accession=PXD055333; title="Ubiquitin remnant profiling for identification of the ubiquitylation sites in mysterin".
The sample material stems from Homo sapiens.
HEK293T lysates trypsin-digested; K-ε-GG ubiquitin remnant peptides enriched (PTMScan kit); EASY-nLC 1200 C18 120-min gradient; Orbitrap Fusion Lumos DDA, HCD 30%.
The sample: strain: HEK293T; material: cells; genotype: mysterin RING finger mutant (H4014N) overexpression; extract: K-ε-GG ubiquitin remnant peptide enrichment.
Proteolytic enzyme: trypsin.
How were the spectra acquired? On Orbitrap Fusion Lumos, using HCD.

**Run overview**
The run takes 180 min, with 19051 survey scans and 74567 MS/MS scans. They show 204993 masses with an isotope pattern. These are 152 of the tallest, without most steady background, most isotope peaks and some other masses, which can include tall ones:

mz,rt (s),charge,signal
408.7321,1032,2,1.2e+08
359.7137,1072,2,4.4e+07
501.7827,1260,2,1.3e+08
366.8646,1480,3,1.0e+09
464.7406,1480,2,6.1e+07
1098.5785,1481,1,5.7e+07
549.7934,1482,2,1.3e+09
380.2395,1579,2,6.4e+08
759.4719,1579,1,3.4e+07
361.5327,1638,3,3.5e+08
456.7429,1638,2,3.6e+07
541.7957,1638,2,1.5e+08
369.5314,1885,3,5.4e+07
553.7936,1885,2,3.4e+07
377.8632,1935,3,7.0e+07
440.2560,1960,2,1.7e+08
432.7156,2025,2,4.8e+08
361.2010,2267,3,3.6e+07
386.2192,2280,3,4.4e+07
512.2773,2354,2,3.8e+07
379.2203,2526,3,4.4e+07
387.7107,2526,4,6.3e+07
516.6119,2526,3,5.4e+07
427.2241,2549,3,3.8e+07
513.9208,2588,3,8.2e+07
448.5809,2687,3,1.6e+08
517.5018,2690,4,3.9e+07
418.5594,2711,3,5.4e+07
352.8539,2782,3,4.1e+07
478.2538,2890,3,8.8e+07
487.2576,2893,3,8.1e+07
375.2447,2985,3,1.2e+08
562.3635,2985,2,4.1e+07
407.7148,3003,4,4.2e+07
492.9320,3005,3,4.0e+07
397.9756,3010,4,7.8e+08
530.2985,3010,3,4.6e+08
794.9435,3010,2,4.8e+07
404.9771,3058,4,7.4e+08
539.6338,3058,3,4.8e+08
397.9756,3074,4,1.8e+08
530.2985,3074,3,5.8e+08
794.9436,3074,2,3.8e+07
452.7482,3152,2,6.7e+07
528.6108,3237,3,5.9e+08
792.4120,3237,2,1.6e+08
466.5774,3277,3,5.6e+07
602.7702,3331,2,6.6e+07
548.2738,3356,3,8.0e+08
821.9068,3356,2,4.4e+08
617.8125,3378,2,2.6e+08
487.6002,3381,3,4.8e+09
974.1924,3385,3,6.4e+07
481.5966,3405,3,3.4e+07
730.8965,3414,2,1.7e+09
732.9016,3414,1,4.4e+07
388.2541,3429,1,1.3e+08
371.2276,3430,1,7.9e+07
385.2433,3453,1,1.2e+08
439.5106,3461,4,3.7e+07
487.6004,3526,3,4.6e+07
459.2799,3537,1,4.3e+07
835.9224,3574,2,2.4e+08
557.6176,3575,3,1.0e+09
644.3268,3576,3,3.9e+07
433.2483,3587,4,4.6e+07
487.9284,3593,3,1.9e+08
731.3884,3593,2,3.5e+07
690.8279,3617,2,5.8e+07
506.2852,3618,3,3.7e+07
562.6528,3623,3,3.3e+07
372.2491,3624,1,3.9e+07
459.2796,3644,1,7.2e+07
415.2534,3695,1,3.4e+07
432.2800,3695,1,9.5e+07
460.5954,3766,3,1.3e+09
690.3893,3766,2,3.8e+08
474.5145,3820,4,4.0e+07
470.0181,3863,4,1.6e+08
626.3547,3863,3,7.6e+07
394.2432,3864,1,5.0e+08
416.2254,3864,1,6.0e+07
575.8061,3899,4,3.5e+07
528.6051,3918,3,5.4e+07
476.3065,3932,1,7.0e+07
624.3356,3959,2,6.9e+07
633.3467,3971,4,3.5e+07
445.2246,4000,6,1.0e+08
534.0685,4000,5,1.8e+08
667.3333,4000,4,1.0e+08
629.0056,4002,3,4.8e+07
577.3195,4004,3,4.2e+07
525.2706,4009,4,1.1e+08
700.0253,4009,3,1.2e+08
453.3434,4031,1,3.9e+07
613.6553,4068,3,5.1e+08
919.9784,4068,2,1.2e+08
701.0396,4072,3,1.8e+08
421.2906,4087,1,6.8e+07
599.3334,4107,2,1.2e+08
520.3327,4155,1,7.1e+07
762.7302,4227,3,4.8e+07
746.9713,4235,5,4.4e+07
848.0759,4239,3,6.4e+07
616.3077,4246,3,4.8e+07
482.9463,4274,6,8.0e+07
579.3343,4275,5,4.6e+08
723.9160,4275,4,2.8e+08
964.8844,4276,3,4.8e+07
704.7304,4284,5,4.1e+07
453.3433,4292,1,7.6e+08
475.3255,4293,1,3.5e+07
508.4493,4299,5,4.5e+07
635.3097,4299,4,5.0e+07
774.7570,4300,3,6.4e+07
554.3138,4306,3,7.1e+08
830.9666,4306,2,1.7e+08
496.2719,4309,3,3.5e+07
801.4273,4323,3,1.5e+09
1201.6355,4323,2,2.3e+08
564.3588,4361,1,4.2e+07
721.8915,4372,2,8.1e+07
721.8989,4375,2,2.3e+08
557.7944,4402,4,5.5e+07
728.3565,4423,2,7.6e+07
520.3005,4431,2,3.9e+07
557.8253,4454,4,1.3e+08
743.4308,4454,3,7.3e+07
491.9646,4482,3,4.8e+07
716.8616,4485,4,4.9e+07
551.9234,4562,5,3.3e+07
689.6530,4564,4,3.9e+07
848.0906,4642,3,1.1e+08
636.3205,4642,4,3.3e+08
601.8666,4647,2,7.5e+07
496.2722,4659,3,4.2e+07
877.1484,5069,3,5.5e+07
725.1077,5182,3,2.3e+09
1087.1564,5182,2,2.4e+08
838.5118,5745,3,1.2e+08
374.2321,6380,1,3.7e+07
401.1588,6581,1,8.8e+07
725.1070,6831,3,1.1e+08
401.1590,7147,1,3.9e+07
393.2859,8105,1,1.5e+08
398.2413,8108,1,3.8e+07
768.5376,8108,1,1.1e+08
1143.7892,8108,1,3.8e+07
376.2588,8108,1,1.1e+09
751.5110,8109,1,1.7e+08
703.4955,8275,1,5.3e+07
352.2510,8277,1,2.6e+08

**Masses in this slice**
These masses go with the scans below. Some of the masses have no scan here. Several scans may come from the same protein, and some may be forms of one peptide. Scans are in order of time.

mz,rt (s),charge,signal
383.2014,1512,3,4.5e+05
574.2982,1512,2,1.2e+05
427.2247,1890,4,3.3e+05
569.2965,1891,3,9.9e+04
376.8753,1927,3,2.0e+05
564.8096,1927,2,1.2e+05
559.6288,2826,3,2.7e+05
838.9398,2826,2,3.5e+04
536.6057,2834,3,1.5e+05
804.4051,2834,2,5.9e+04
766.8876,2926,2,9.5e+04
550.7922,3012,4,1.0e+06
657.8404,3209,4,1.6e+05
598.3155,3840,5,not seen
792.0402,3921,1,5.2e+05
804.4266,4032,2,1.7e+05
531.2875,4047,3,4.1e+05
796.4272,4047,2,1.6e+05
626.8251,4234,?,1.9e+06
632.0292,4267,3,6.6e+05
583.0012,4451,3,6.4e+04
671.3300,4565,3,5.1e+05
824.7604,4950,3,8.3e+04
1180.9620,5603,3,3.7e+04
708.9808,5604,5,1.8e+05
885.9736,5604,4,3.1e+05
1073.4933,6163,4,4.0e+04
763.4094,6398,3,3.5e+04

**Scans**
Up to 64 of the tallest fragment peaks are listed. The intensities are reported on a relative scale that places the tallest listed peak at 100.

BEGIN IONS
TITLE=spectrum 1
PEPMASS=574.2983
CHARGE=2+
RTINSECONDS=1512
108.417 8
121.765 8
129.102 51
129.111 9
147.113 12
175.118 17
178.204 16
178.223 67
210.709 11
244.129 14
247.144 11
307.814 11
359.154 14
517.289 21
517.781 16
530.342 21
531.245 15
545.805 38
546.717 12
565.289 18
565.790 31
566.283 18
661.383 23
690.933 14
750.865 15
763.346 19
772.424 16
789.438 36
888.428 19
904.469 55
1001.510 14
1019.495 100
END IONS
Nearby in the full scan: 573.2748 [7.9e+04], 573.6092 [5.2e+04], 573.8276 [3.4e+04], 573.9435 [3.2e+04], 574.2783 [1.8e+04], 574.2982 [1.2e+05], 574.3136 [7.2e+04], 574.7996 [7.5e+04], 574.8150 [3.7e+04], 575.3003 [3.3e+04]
Assignment: KDDQMLK(+114.04)R
Conf.: 0.99
Protein: Importin subunit alpha-1 (KPNA2, P52292)
Fragment annotation:
- y1, 175.118
- b2, 244.129
- b3, 359.154
- y3, 530.342
- p-H2O^2, 565.289
- p-NH3^2, 565.790
- y4, 661.383
- y5, 789.438
- y6, 904.469
- y7, 1019.495

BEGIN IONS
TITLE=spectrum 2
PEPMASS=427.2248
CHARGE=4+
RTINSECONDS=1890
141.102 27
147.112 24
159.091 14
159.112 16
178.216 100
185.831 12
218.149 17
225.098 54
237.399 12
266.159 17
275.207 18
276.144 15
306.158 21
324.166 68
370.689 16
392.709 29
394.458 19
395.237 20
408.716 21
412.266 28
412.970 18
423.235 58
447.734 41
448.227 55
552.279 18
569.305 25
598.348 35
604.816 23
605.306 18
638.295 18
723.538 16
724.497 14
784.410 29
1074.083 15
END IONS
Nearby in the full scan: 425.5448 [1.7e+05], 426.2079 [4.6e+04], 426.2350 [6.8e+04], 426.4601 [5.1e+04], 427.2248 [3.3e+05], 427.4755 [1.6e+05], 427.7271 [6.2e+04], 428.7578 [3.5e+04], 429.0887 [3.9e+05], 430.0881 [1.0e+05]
Assignment: HSVVEK(+114.04)QGEWHKK
Conf.: 0.99
Protein: HAUS augmin-like complex subunit 6 (HAUS6, Q7Z4H7)
Fragment annotation:
- y1, 147.112
- W immonium, 159.091
- b2, 225.098
- int(HK), 266.159
- y2, 275.207
- b3-H2O, 306.158
- b3, 324.166
- y6^2, 392.709
- y3-NH3, 395.237
- y3, 412.266
- b4, 423.235
- y7-H2O^2, 447.734
- y7-NH3^2, 448.227
- b5, 552.279
- y4, 598.348
- y6, 784.410

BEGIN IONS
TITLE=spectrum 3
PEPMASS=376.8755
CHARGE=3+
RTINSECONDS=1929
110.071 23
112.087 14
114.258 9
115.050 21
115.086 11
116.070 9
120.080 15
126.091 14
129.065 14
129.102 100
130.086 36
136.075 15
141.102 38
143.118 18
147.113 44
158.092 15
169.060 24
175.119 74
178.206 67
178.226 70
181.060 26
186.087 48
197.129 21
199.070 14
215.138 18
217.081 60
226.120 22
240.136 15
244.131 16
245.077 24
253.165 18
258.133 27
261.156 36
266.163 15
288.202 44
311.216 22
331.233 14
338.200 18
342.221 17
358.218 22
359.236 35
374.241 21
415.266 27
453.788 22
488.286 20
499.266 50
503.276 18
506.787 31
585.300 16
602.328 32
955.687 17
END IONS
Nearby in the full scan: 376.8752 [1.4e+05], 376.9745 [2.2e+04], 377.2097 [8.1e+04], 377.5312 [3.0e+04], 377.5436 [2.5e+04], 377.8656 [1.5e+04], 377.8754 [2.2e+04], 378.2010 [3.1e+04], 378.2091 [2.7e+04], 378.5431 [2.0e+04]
Assignment: GQVK(+114.04)NEALR
Conf.: 0.99
Protein: Cell division cycle protein 23 homolog (CDC23, Q9UJX2)
Fragment annotation:
- R-NH3 immonium, 112.087
- a2, 158.092
- b2-NH3, 169.060
- y1, 175.119
- b2, 186.087
- y2, 288.202
- y3, 359.236
- y4, 488.286
- y5-NH3, 585.300
- y5, 602.328

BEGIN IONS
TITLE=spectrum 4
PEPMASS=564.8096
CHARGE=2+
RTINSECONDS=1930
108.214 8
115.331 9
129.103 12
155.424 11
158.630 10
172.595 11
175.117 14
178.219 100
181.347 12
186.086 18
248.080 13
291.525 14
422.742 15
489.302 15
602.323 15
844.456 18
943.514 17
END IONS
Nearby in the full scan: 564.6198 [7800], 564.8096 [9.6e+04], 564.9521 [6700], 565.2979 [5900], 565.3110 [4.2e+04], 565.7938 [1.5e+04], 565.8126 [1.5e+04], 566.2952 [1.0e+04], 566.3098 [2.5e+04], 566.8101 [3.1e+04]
The same neutral mass as scan 3, in a different charge state and at about the same time. The peaks in common include that scan's b2, y1 and y5.
Assignment: GQVK(+114.04)NEALR
Conf.: 0.99
Protein: Cell division cycle protein 23 homolog (CDC23, Q9UJX2)
Fragment annotation:
- y1, 175.117
- b2, 186.086
- y5, 602.323
- y6, 844.456
- y7, 943.514

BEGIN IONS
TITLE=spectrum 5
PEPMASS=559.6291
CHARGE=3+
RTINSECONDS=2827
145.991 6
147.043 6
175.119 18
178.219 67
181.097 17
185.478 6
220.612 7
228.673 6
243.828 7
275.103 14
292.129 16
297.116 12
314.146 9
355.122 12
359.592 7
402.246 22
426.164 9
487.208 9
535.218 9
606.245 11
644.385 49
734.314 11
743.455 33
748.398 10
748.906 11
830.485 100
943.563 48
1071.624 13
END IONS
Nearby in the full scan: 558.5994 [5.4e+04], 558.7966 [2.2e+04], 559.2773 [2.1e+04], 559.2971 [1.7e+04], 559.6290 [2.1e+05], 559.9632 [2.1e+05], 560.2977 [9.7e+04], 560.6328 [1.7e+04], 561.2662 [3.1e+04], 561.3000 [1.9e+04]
Assignment: YQENAQLSVK(+114.04)QVR
Conf.: 0.99
Protein: HAUS augmin-like complex subunit 6 (HAUS6, Q7Z4H7)
Fragment annotation:
- y1, 175.119
- b2-NH3, 275.103
- b2, 292.129
- int(NAQ), 314.146
- y3, 402.246
- b4, 535.218
- b5, 606.245
- y4, 644.385
- b6, 734.314
- y5, 743.455
- y12-H2O^2, 748.398
- y12-NH3^2, 748.906
- y6, 830.485
- y7, 943.563
- y8, 1071.624

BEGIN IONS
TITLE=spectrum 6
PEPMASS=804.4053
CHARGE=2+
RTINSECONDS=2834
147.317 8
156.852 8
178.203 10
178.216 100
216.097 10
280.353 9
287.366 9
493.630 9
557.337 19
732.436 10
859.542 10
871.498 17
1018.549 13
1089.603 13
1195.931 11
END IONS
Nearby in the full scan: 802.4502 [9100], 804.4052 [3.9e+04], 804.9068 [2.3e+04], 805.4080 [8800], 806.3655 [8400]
Assignment: NTESSAFGGSLPAK(+114.04)K
Conf.: 0.85
Could also be: NTESSAFGGSLPAKK(+114.04) (0.05)
Protein: HAUS augmin-like complex subunit 6 (HAUS6, Q7Z4H7)
Fragment annotation for the first candidate:
- b2, 216.097
- y4, 557.337
- y8, 871.498
- y10, 1089.603

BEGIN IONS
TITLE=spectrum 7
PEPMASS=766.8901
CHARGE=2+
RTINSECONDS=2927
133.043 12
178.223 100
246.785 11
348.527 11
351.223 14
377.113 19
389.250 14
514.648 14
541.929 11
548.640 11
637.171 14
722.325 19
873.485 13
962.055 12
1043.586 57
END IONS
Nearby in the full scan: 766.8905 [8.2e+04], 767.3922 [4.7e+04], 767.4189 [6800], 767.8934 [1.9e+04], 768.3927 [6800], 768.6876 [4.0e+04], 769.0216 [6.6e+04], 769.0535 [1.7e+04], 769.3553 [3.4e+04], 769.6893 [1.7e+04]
Assignment: SEC(+57.02)IGLENQIK(+114.04)K
Conf.: 0.80
Could also be: SEC(+57.02)IGLENQIKK(+114.04) (0.10)
Protein: HAUS augmin-like complex subunit 6 (HAUS6, Q7Z4H7)
Fragment annotation for the first candidate:
- C(cam) immonium, 133.043
- b3, 377.113
- y2, 389.250
- y6, 873.485
- y8, 1043.586

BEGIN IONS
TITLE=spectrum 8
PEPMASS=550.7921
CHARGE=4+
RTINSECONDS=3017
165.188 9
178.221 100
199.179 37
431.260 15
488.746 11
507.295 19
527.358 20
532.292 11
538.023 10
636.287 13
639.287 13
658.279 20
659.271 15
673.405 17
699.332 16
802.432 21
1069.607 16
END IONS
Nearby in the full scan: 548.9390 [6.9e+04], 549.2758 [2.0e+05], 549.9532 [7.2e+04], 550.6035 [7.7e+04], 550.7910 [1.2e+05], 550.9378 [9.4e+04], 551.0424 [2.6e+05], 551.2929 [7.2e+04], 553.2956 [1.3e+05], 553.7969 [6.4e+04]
Assignment: KKDDETVDSLGPLEK(+114.04)GQVK
Conf.: 0.60
Protein: Cell division cycle protein 23 homolog (CDC23, Q9UJX2), if the peptide is right
Fragment annotation:
- y4, 431.260
- y5, 673.405
- b6-H2O, 699.332
- y6, 802.432
- y9, 1069.607

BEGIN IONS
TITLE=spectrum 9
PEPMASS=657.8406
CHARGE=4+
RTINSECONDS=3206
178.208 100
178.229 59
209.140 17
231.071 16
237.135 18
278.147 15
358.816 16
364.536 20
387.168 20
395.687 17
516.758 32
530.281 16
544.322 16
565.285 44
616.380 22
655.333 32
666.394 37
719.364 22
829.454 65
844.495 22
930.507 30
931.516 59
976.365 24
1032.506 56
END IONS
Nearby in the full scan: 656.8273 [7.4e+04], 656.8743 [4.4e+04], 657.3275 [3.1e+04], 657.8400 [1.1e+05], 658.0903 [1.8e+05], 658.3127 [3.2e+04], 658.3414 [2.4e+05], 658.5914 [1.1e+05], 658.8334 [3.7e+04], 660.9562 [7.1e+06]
Assignment: HVLTSHIDEPPTQNQSDLLNK(+114.04)K
Conf.: 0.80
Could also be: HVLTSHIDEPPTQNQSDLLNKK(+114.04) (0.10)
Protein: HAUS augmin-like complex subunit 6 (HAUS6, Q7Z4H7)
Fragment annotation for the first candidate:
- a2, 209.140
- b2, 237.135
- b9^2, 516.758
- b10^2, 565.285
- y4, 616.380
- b12-H2O^2, 655.333
- b13-H2O^2, 719.364
- y6, 844.495
- y7, 931.516
- b9, 1032.506

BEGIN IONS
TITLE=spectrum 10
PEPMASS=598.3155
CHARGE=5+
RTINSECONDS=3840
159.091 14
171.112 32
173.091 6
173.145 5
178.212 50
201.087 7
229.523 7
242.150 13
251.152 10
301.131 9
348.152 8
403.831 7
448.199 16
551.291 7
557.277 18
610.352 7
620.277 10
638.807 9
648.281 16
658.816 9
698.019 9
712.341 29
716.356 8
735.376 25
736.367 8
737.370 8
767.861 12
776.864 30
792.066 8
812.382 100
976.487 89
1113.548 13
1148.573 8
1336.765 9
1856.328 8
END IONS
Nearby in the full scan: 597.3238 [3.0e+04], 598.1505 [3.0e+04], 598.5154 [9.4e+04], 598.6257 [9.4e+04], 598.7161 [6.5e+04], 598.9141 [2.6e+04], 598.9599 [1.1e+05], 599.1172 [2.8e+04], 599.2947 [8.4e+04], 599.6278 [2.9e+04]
Assignment: no reliable match

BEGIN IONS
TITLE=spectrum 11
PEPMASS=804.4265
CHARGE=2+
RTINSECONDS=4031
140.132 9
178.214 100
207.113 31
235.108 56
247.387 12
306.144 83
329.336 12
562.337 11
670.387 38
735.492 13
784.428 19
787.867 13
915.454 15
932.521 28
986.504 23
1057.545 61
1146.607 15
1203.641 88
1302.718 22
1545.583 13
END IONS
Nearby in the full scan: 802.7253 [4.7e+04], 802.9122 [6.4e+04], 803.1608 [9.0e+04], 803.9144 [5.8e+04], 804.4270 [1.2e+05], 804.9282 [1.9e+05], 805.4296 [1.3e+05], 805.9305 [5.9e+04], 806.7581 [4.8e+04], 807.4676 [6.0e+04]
Assignment: AYAVGDVEK(+114.04)MALVK
Conf.: 0.70
Could also be: AYAVGDVEKMALVK(+114.04) (0.20)
Protein: Cell division cycle protein 23 homolog (CDC23, Q9UJX2)
Fragment annotation for the first candidate:
- a2, 207.113
- b2, 235.108
- b3, 306.144
- y7, 932.521
- y9, 1146.607
- y10, 1203.641
- y11, 1302.718

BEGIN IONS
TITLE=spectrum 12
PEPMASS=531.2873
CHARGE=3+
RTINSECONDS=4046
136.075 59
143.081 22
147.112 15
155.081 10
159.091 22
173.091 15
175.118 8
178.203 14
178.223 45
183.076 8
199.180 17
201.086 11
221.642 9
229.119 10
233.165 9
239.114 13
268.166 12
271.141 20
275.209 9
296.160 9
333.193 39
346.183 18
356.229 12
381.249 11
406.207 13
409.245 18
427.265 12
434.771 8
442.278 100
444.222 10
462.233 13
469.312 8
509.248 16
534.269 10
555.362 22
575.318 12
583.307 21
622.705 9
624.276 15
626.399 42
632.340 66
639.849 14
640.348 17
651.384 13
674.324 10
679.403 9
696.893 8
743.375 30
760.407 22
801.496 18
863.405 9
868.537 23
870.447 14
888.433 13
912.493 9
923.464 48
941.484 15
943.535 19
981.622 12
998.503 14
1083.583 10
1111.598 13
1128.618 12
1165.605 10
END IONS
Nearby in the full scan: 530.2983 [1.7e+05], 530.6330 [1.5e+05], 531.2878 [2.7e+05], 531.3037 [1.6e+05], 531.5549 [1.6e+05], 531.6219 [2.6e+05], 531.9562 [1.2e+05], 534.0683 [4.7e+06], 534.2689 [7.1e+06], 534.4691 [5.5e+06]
Assignment: EAIIK(+114.04)YQGLEWK
Conf.: 0.99
Protein: ATP-binding cassette sub-family B member 6 (ABCB6, Q9NP58)
Fragment annotation:
- Y immonium, 136.075
- y1, 147.112
- W immonium, 159.091
- a2, 173.091
- b2-H2O, 183.076
- b2, 201.086
- b3-H2O, 296.160
- y2, 333.193
- b4-H2O, 409.245
- y3-H2O, 444.222
- y3, 462.233
- int(IIK(+114.04)), 469.312
- int(K(+114.04)YQ), 534.269
- y4, 575.318
- y8^2, 583.307
- y5, 632.340
- y9^2, 639.849
- y9^2 13C, 640.348
- b5-H2O, 651.384
- y6-NH3, 743.375
- y6, 760.407
- y7, 923.464
- y8, 1165.605

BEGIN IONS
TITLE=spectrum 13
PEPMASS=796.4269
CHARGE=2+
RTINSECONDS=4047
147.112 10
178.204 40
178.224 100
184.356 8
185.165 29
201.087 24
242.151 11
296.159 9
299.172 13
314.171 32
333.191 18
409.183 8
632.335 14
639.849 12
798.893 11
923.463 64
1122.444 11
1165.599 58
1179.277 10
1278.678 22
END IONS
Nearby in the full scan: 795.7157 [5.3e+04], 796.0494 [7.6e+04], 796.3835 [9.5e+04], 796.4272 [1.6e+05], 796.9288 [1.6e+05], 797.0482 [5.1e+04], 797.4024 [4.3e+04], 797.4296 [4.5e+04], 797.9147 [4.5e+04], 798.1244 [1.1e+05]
Same neutral mass as scan 12, in a different charge state and at about the same time. Recurring here: that scan's b2, y1, y2, y5, y7, y8 and y9^2.
Assignment: EAIIK(+114.04)YQGLEWK
Conf.: 0.99
Protein: ATP-binding cassette sub-family B member 6 (ABCB6, Q9NP58)
Fragment annotation:
- y1, 147.112
- b2, 201.087
- b3-H2O, 296.159
- int(QGL), 299.172
- b3, 314.171
- y2, 333.191
- y5, 632.335
- y9^2, 639.849
- y7, 923.463
- y8, 1165.599
- y9, 1278.678

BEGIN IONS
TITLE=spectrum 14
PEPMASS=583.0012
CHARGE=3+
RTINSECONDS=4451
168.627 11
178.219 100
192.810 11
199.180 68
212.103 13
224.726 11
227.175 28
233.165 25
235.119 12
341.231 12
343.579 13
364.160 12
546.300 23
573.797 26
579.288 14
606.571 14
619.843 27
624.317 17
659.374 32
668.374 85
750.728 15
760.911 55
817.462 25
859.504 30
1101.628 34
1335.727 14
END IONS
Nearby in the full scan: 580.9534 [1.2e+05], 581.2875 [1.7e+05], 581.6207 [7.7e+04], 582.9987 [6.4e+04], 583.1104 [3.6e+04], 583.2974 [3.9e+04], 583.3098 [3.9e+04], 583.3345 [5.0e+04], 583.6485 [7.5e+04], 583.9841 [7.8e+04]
Assignment: LLANPHELSLLK(+114.04)ER
Conf.: 0.99
Protein: Protein DDI1 homolog 2 (DDI2, Q5TDH0)
Fragment annotation:
- a2, 199.180
- int(NP), 212.103
- b2, 227.175
- int(PH), 235.119
- int(PHE), 364.160
- y3, 546.300
- y9^2, 619.843
- y4, 659.374
- y10^2, 668.374
- y12^2, 760.911
- y13^2, 817.462
- y6, 859.504
- y8, 1101.628
- y10, 1335.727

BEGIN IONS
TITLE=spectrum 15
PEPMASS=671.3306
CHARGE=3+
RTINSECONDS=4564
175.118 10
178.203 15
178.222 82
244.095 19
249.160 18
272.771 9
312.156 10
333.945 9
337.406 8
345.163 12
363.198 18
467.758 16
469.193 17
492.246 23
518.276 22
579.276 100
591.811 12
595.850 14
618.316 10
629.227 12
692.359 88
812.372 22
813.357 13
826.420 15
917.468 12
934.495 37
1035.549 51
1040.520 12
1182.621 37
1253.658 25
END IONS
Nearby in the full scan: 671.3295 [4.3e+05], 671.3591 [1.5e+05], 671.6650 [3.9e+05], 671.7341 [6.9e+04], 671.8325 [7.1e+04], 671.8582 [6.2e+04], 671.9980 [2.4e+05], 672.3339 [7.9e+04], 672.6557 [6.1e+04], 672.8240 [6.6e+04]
Assignment: QDLEC(+57.02)LAFTK(+114.04)LSETSR
Conf.: 0.99
Protein: HAUS augmin-like complex subunit 6 (HAUS6, Q7Z4H7)
Fragment annotation:
- y1, 175.118
- b2, 244.095
- int(C(+57.02)LA), 345.163
- y3, 363.198
- y7^2, 467.758
- b4-NH3, 469.193
- y4, 492.246
- y8^2, 518.276
- y5, 579.276
- y9^2, 591.811
- y10-H2O^2, 618.316
- b5-NH3, 629.227
- y6, 692.359
- b7-H2O, 812.372
- b7-NH3, 813.357
- y7-NH3, 917.468
- y7, 934.495
- y8, 1035.549
- y9, 1182.621
- y10, 1253.658

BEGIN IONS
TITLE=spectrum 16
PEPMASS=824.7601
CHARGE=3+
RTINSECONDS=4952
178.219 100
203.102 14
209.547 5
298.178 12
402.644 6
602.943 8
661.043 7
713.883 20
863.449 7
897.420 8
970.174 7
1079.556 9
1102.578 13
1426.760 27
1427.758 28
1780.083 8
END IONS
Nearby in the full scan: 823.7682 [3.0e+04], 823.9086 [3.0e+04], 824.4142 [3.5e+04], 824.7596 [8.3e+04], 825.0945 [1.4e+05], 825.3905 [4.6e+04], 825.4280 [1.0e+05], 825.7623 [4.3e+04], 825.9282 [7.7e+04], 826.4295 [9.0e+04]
Assignment: TTIAC(+57.02)SLGELPNLK(+114.04)EEDILNK
Conf.: 0.55
Protein: HAUS augmin-like complex subunit 6 (HAUS6, Q7Z4H7), if the peptide is right
Fragment annotation:
- b2, 203.102
- b3-H2O, 298.178
- y11^2, 713.883
- y14^2, 863.449
- y8, 1102.578
- y11, 1426.760
- y11 13C, 1427.758

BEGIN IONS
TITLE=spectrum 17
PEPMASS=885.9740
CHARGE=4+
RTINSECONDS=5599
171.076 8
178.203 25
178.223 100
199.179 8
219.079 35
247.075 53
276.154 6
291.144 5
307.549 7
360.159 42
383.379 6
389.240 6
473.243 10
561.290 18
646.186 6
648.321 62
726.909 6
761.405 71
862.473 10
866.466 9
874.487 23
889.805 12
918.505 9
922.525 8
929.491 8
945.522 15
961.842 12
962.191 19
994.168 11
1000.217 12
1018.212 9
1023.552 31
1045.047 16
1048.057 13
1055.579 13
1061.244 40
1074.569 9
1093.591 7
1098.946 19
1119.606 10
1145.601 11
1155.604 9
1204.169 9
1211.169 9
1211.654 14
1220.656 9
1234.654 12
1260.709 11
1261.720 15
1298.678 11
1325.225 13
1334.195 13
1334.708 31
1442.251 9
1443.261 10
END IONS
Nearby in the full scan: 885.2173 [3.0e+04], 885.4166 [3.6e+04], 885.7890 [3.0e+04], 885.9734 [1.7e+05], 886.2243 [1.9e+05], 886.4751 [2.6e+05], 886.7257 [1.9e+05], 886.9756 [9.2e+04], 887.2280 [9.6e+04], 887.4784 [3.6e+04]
Assignment: DMLLANPHELSLLK(+114.04)ERNPPLAEALLSGDLEK
Conf.: 0.99
Protein: Protein DDI1 homolog 2 (DDI2, Q5TDH0)
Fragment annotation:
- a2, 219.079
- b2, 247.075
- y2, 276.154
- b3, 360.159
- y3, 389.240
- b4, 473.243
- y5, 561.290
- y6, 648.321
- y14^2, 726.909
- y7, 761.405
- y8, 874.487
- b23^3, 889.805
- y9, 945.522
- y27^3, 1023.552
- b17^2, 1045.047
- y28^3, 1061.244
- y10, 1074.569
- y29^3, 1098.946
- y11, 1145.601
- y21^2, 1204.169
- y22^2, 1260.709
- b22^2, 1298.678
- y23^2, 1325.225
- b23^2, 1334.195
- b23^2 13C, 1334.708

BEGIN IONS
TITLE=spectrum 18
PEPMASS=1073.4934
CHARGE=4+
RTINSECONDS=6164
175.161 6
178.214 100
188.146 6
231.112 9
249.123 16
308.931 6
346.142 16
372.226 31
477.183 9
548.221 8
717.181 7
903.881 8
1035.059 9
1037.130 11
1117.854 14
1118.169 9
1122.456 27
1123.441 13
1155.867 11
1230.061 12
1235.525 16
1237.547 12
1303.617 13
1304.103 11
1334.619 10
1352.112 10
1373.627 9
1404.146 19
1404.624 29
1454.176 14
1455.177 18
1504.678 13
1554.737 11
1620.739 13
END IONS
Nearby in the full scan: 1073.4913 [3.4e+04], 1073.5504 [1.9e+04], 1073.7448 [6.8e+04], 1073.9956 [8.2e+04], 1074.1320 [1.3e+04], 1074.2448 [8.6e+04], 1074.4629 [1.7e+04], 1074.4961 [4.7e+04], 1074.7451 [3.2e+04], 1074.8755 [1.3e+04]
Assignment: EFSMADFLLETTVSDFGQSHLTEEK(+114.04)VISDC(+57.02)EC(+57.02)VPQK
Conf.: 0.60
Protein: HAUS augmin-like complex subunit 6 (HAUS6, Q7Z4H7), if the peptide is right
Fragment annotation:
- a2, 249.123
- b3-H2O, 346.142
- y3, 372.226
- b4-H2O, 477.183
- b5-H2O, 548.221
- y9, 1122.456
- y10, 1235.525
- y11, 1334.619
- y22-NH3^2, 1352.112
- y23^2, 1404.146
- y26^2, 1554.737

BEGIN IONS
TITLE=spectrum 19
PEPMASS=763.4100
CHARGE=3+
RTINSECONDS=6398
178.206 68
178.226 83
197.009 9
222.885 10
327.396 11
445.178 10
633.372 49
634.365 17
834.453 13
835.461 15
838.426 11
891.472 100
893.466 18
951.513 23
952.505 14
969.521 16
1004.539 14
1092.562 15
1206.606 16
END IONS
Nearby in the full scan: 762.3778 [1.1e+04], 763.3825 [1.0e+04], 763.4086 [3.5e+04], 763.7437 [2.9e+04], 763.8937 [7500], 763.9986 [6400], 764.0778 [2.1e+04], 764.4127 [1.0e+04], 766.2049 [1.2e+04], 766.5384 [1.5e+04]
Assignment: EIK(+114.04)LEELIDSLGSNPFLTR
Conf.: 0.90
Protein: HAUS augmin-like complex subunit 6 (HAUS6, Q7Z4H7)
Fragment annotation:
- y5, 633.372
- y7, 834.453
- b6-H2O, 838.426
- y8, 891.472
- y16-H2O^2, 893.466
- b7-H2O, 951.513
- b7-NH3, 952.505
- b7, 969.521
- y9, 1004.539
- y11, 1206.606

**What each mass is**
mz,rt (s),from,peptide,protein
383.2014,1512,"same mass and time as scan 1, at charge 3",KDDQMLK(+114.04)R,KPNA2
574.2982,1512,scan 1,KDDQMLK(+114.04)R,KPNA2
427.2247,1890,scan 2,HSVVEK(+114.04)QGEWHKK,HAUS6
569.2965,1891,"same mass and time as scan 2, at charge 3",HSVVEK(+114.04)QGEWHKK,HAUS6
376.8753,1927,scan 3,GQVK(+114.04)NEALR,CDC23
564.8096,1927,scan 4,GQVK(+114.04)NEALR,CDC23
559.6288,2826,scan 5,YQENAQLSVK(+114.04)QVR,HAUS6
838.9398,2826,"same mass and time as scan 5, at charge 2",YQENAQLSVK(+114.04)QVR,HAUS6
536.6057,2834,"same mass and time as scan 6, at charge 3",NTESSAFGGSLPAK(+114.04)K (site uncertain),HAUS6
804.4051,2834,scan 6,NTESSAFGGSLPAK(+114.04)K (site uncertain),HAUS6
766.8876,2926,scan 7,SEC(+57.02)IGLENQIK(+114.04)K (site uncertain),HAUS6
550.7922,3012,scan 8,KKDDETVDSLGPLEK(+114.04)GQVK (uncertain),"CDC23, if the peptide is right"
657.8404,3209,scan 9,HVLTSHIDEPPTQNQSDLLNK(+114.04)K (site uncertain),HAUS6
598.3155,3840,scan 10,not assigned,-
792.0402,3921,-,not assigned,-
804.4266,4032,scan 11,AYAVGDVEK(+114.04)MALVK (site uncertain),CDC23
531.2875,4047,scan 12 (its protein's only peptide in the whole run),EAIIK(+114.04)YQGLEWK,ABCB6 (rests on one peptide)
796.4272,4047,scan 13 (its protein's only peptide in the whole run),EAIIK(+114.04)YQGLEWK,ABCB6 (rests on one peptide)
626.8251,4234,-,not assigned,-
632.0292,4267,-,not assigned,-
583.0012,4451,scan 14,LLANPHELSLLK(+114.04)ER,DDI2
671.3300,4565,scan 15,QDLEC(+57.02)LAFTK(+114.04)LSETSR,HAUS6
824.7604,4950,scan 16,TTIAC(+57.02)SLGELPNLK(+114.04)EEDILNK (uncertain),"HAUS6, if the peptide is right"
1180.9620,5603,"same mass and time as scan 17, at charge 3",DMLLANPHELSLLK(+114.04)ERNPPLAEALLSGDLEK,DDI2
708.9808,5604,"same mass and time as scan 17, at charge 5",DMLLANPHELSLLK(+114.04)ERNPPLAEALLSGDLEK,DDI2
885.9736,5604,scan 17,DMLLANPHELSLLK(+114.04)ERNPPLAEALLSGDLEK,DDI2
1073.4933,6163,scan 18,EFSMADFLLETTVSDFGQSHLTEEK(+114.04)VISDC(+57.02)EC(+57.02)VPQK (uncertain),"HAUS6, if the peptide is right"
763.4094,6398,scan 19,EIK(+114.04)LEELIDSLGSNPFLTR,HAUS6

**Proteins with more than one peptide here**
- Scans 2, 5, 6, 7, 9, 15 and 19: 7 peptides of HAUS augmin-like complex subunit 6 (HAUS6, Q7Z4H7). These scans cover residues 190-202, 206-217, 367-379, 515-529, 560-578, 669-690 and 695-710 of its 955 residues. Scans 16 and 18 may belong here too.
- Scans 3, 4 and 11: 2 peptides of Cell division cycle protein 23 homolog (CDC23, Q9UJX2). These scans cover residues 144-152 and 459-472 of its 597 residues. Scan 8 may belong here too.
- Scans 14 and 17: 2 peptides of Protein DDI1 homolog 2 (DDI2, Q5TDH0). These scans cover residues 140-170 of its 399 residues.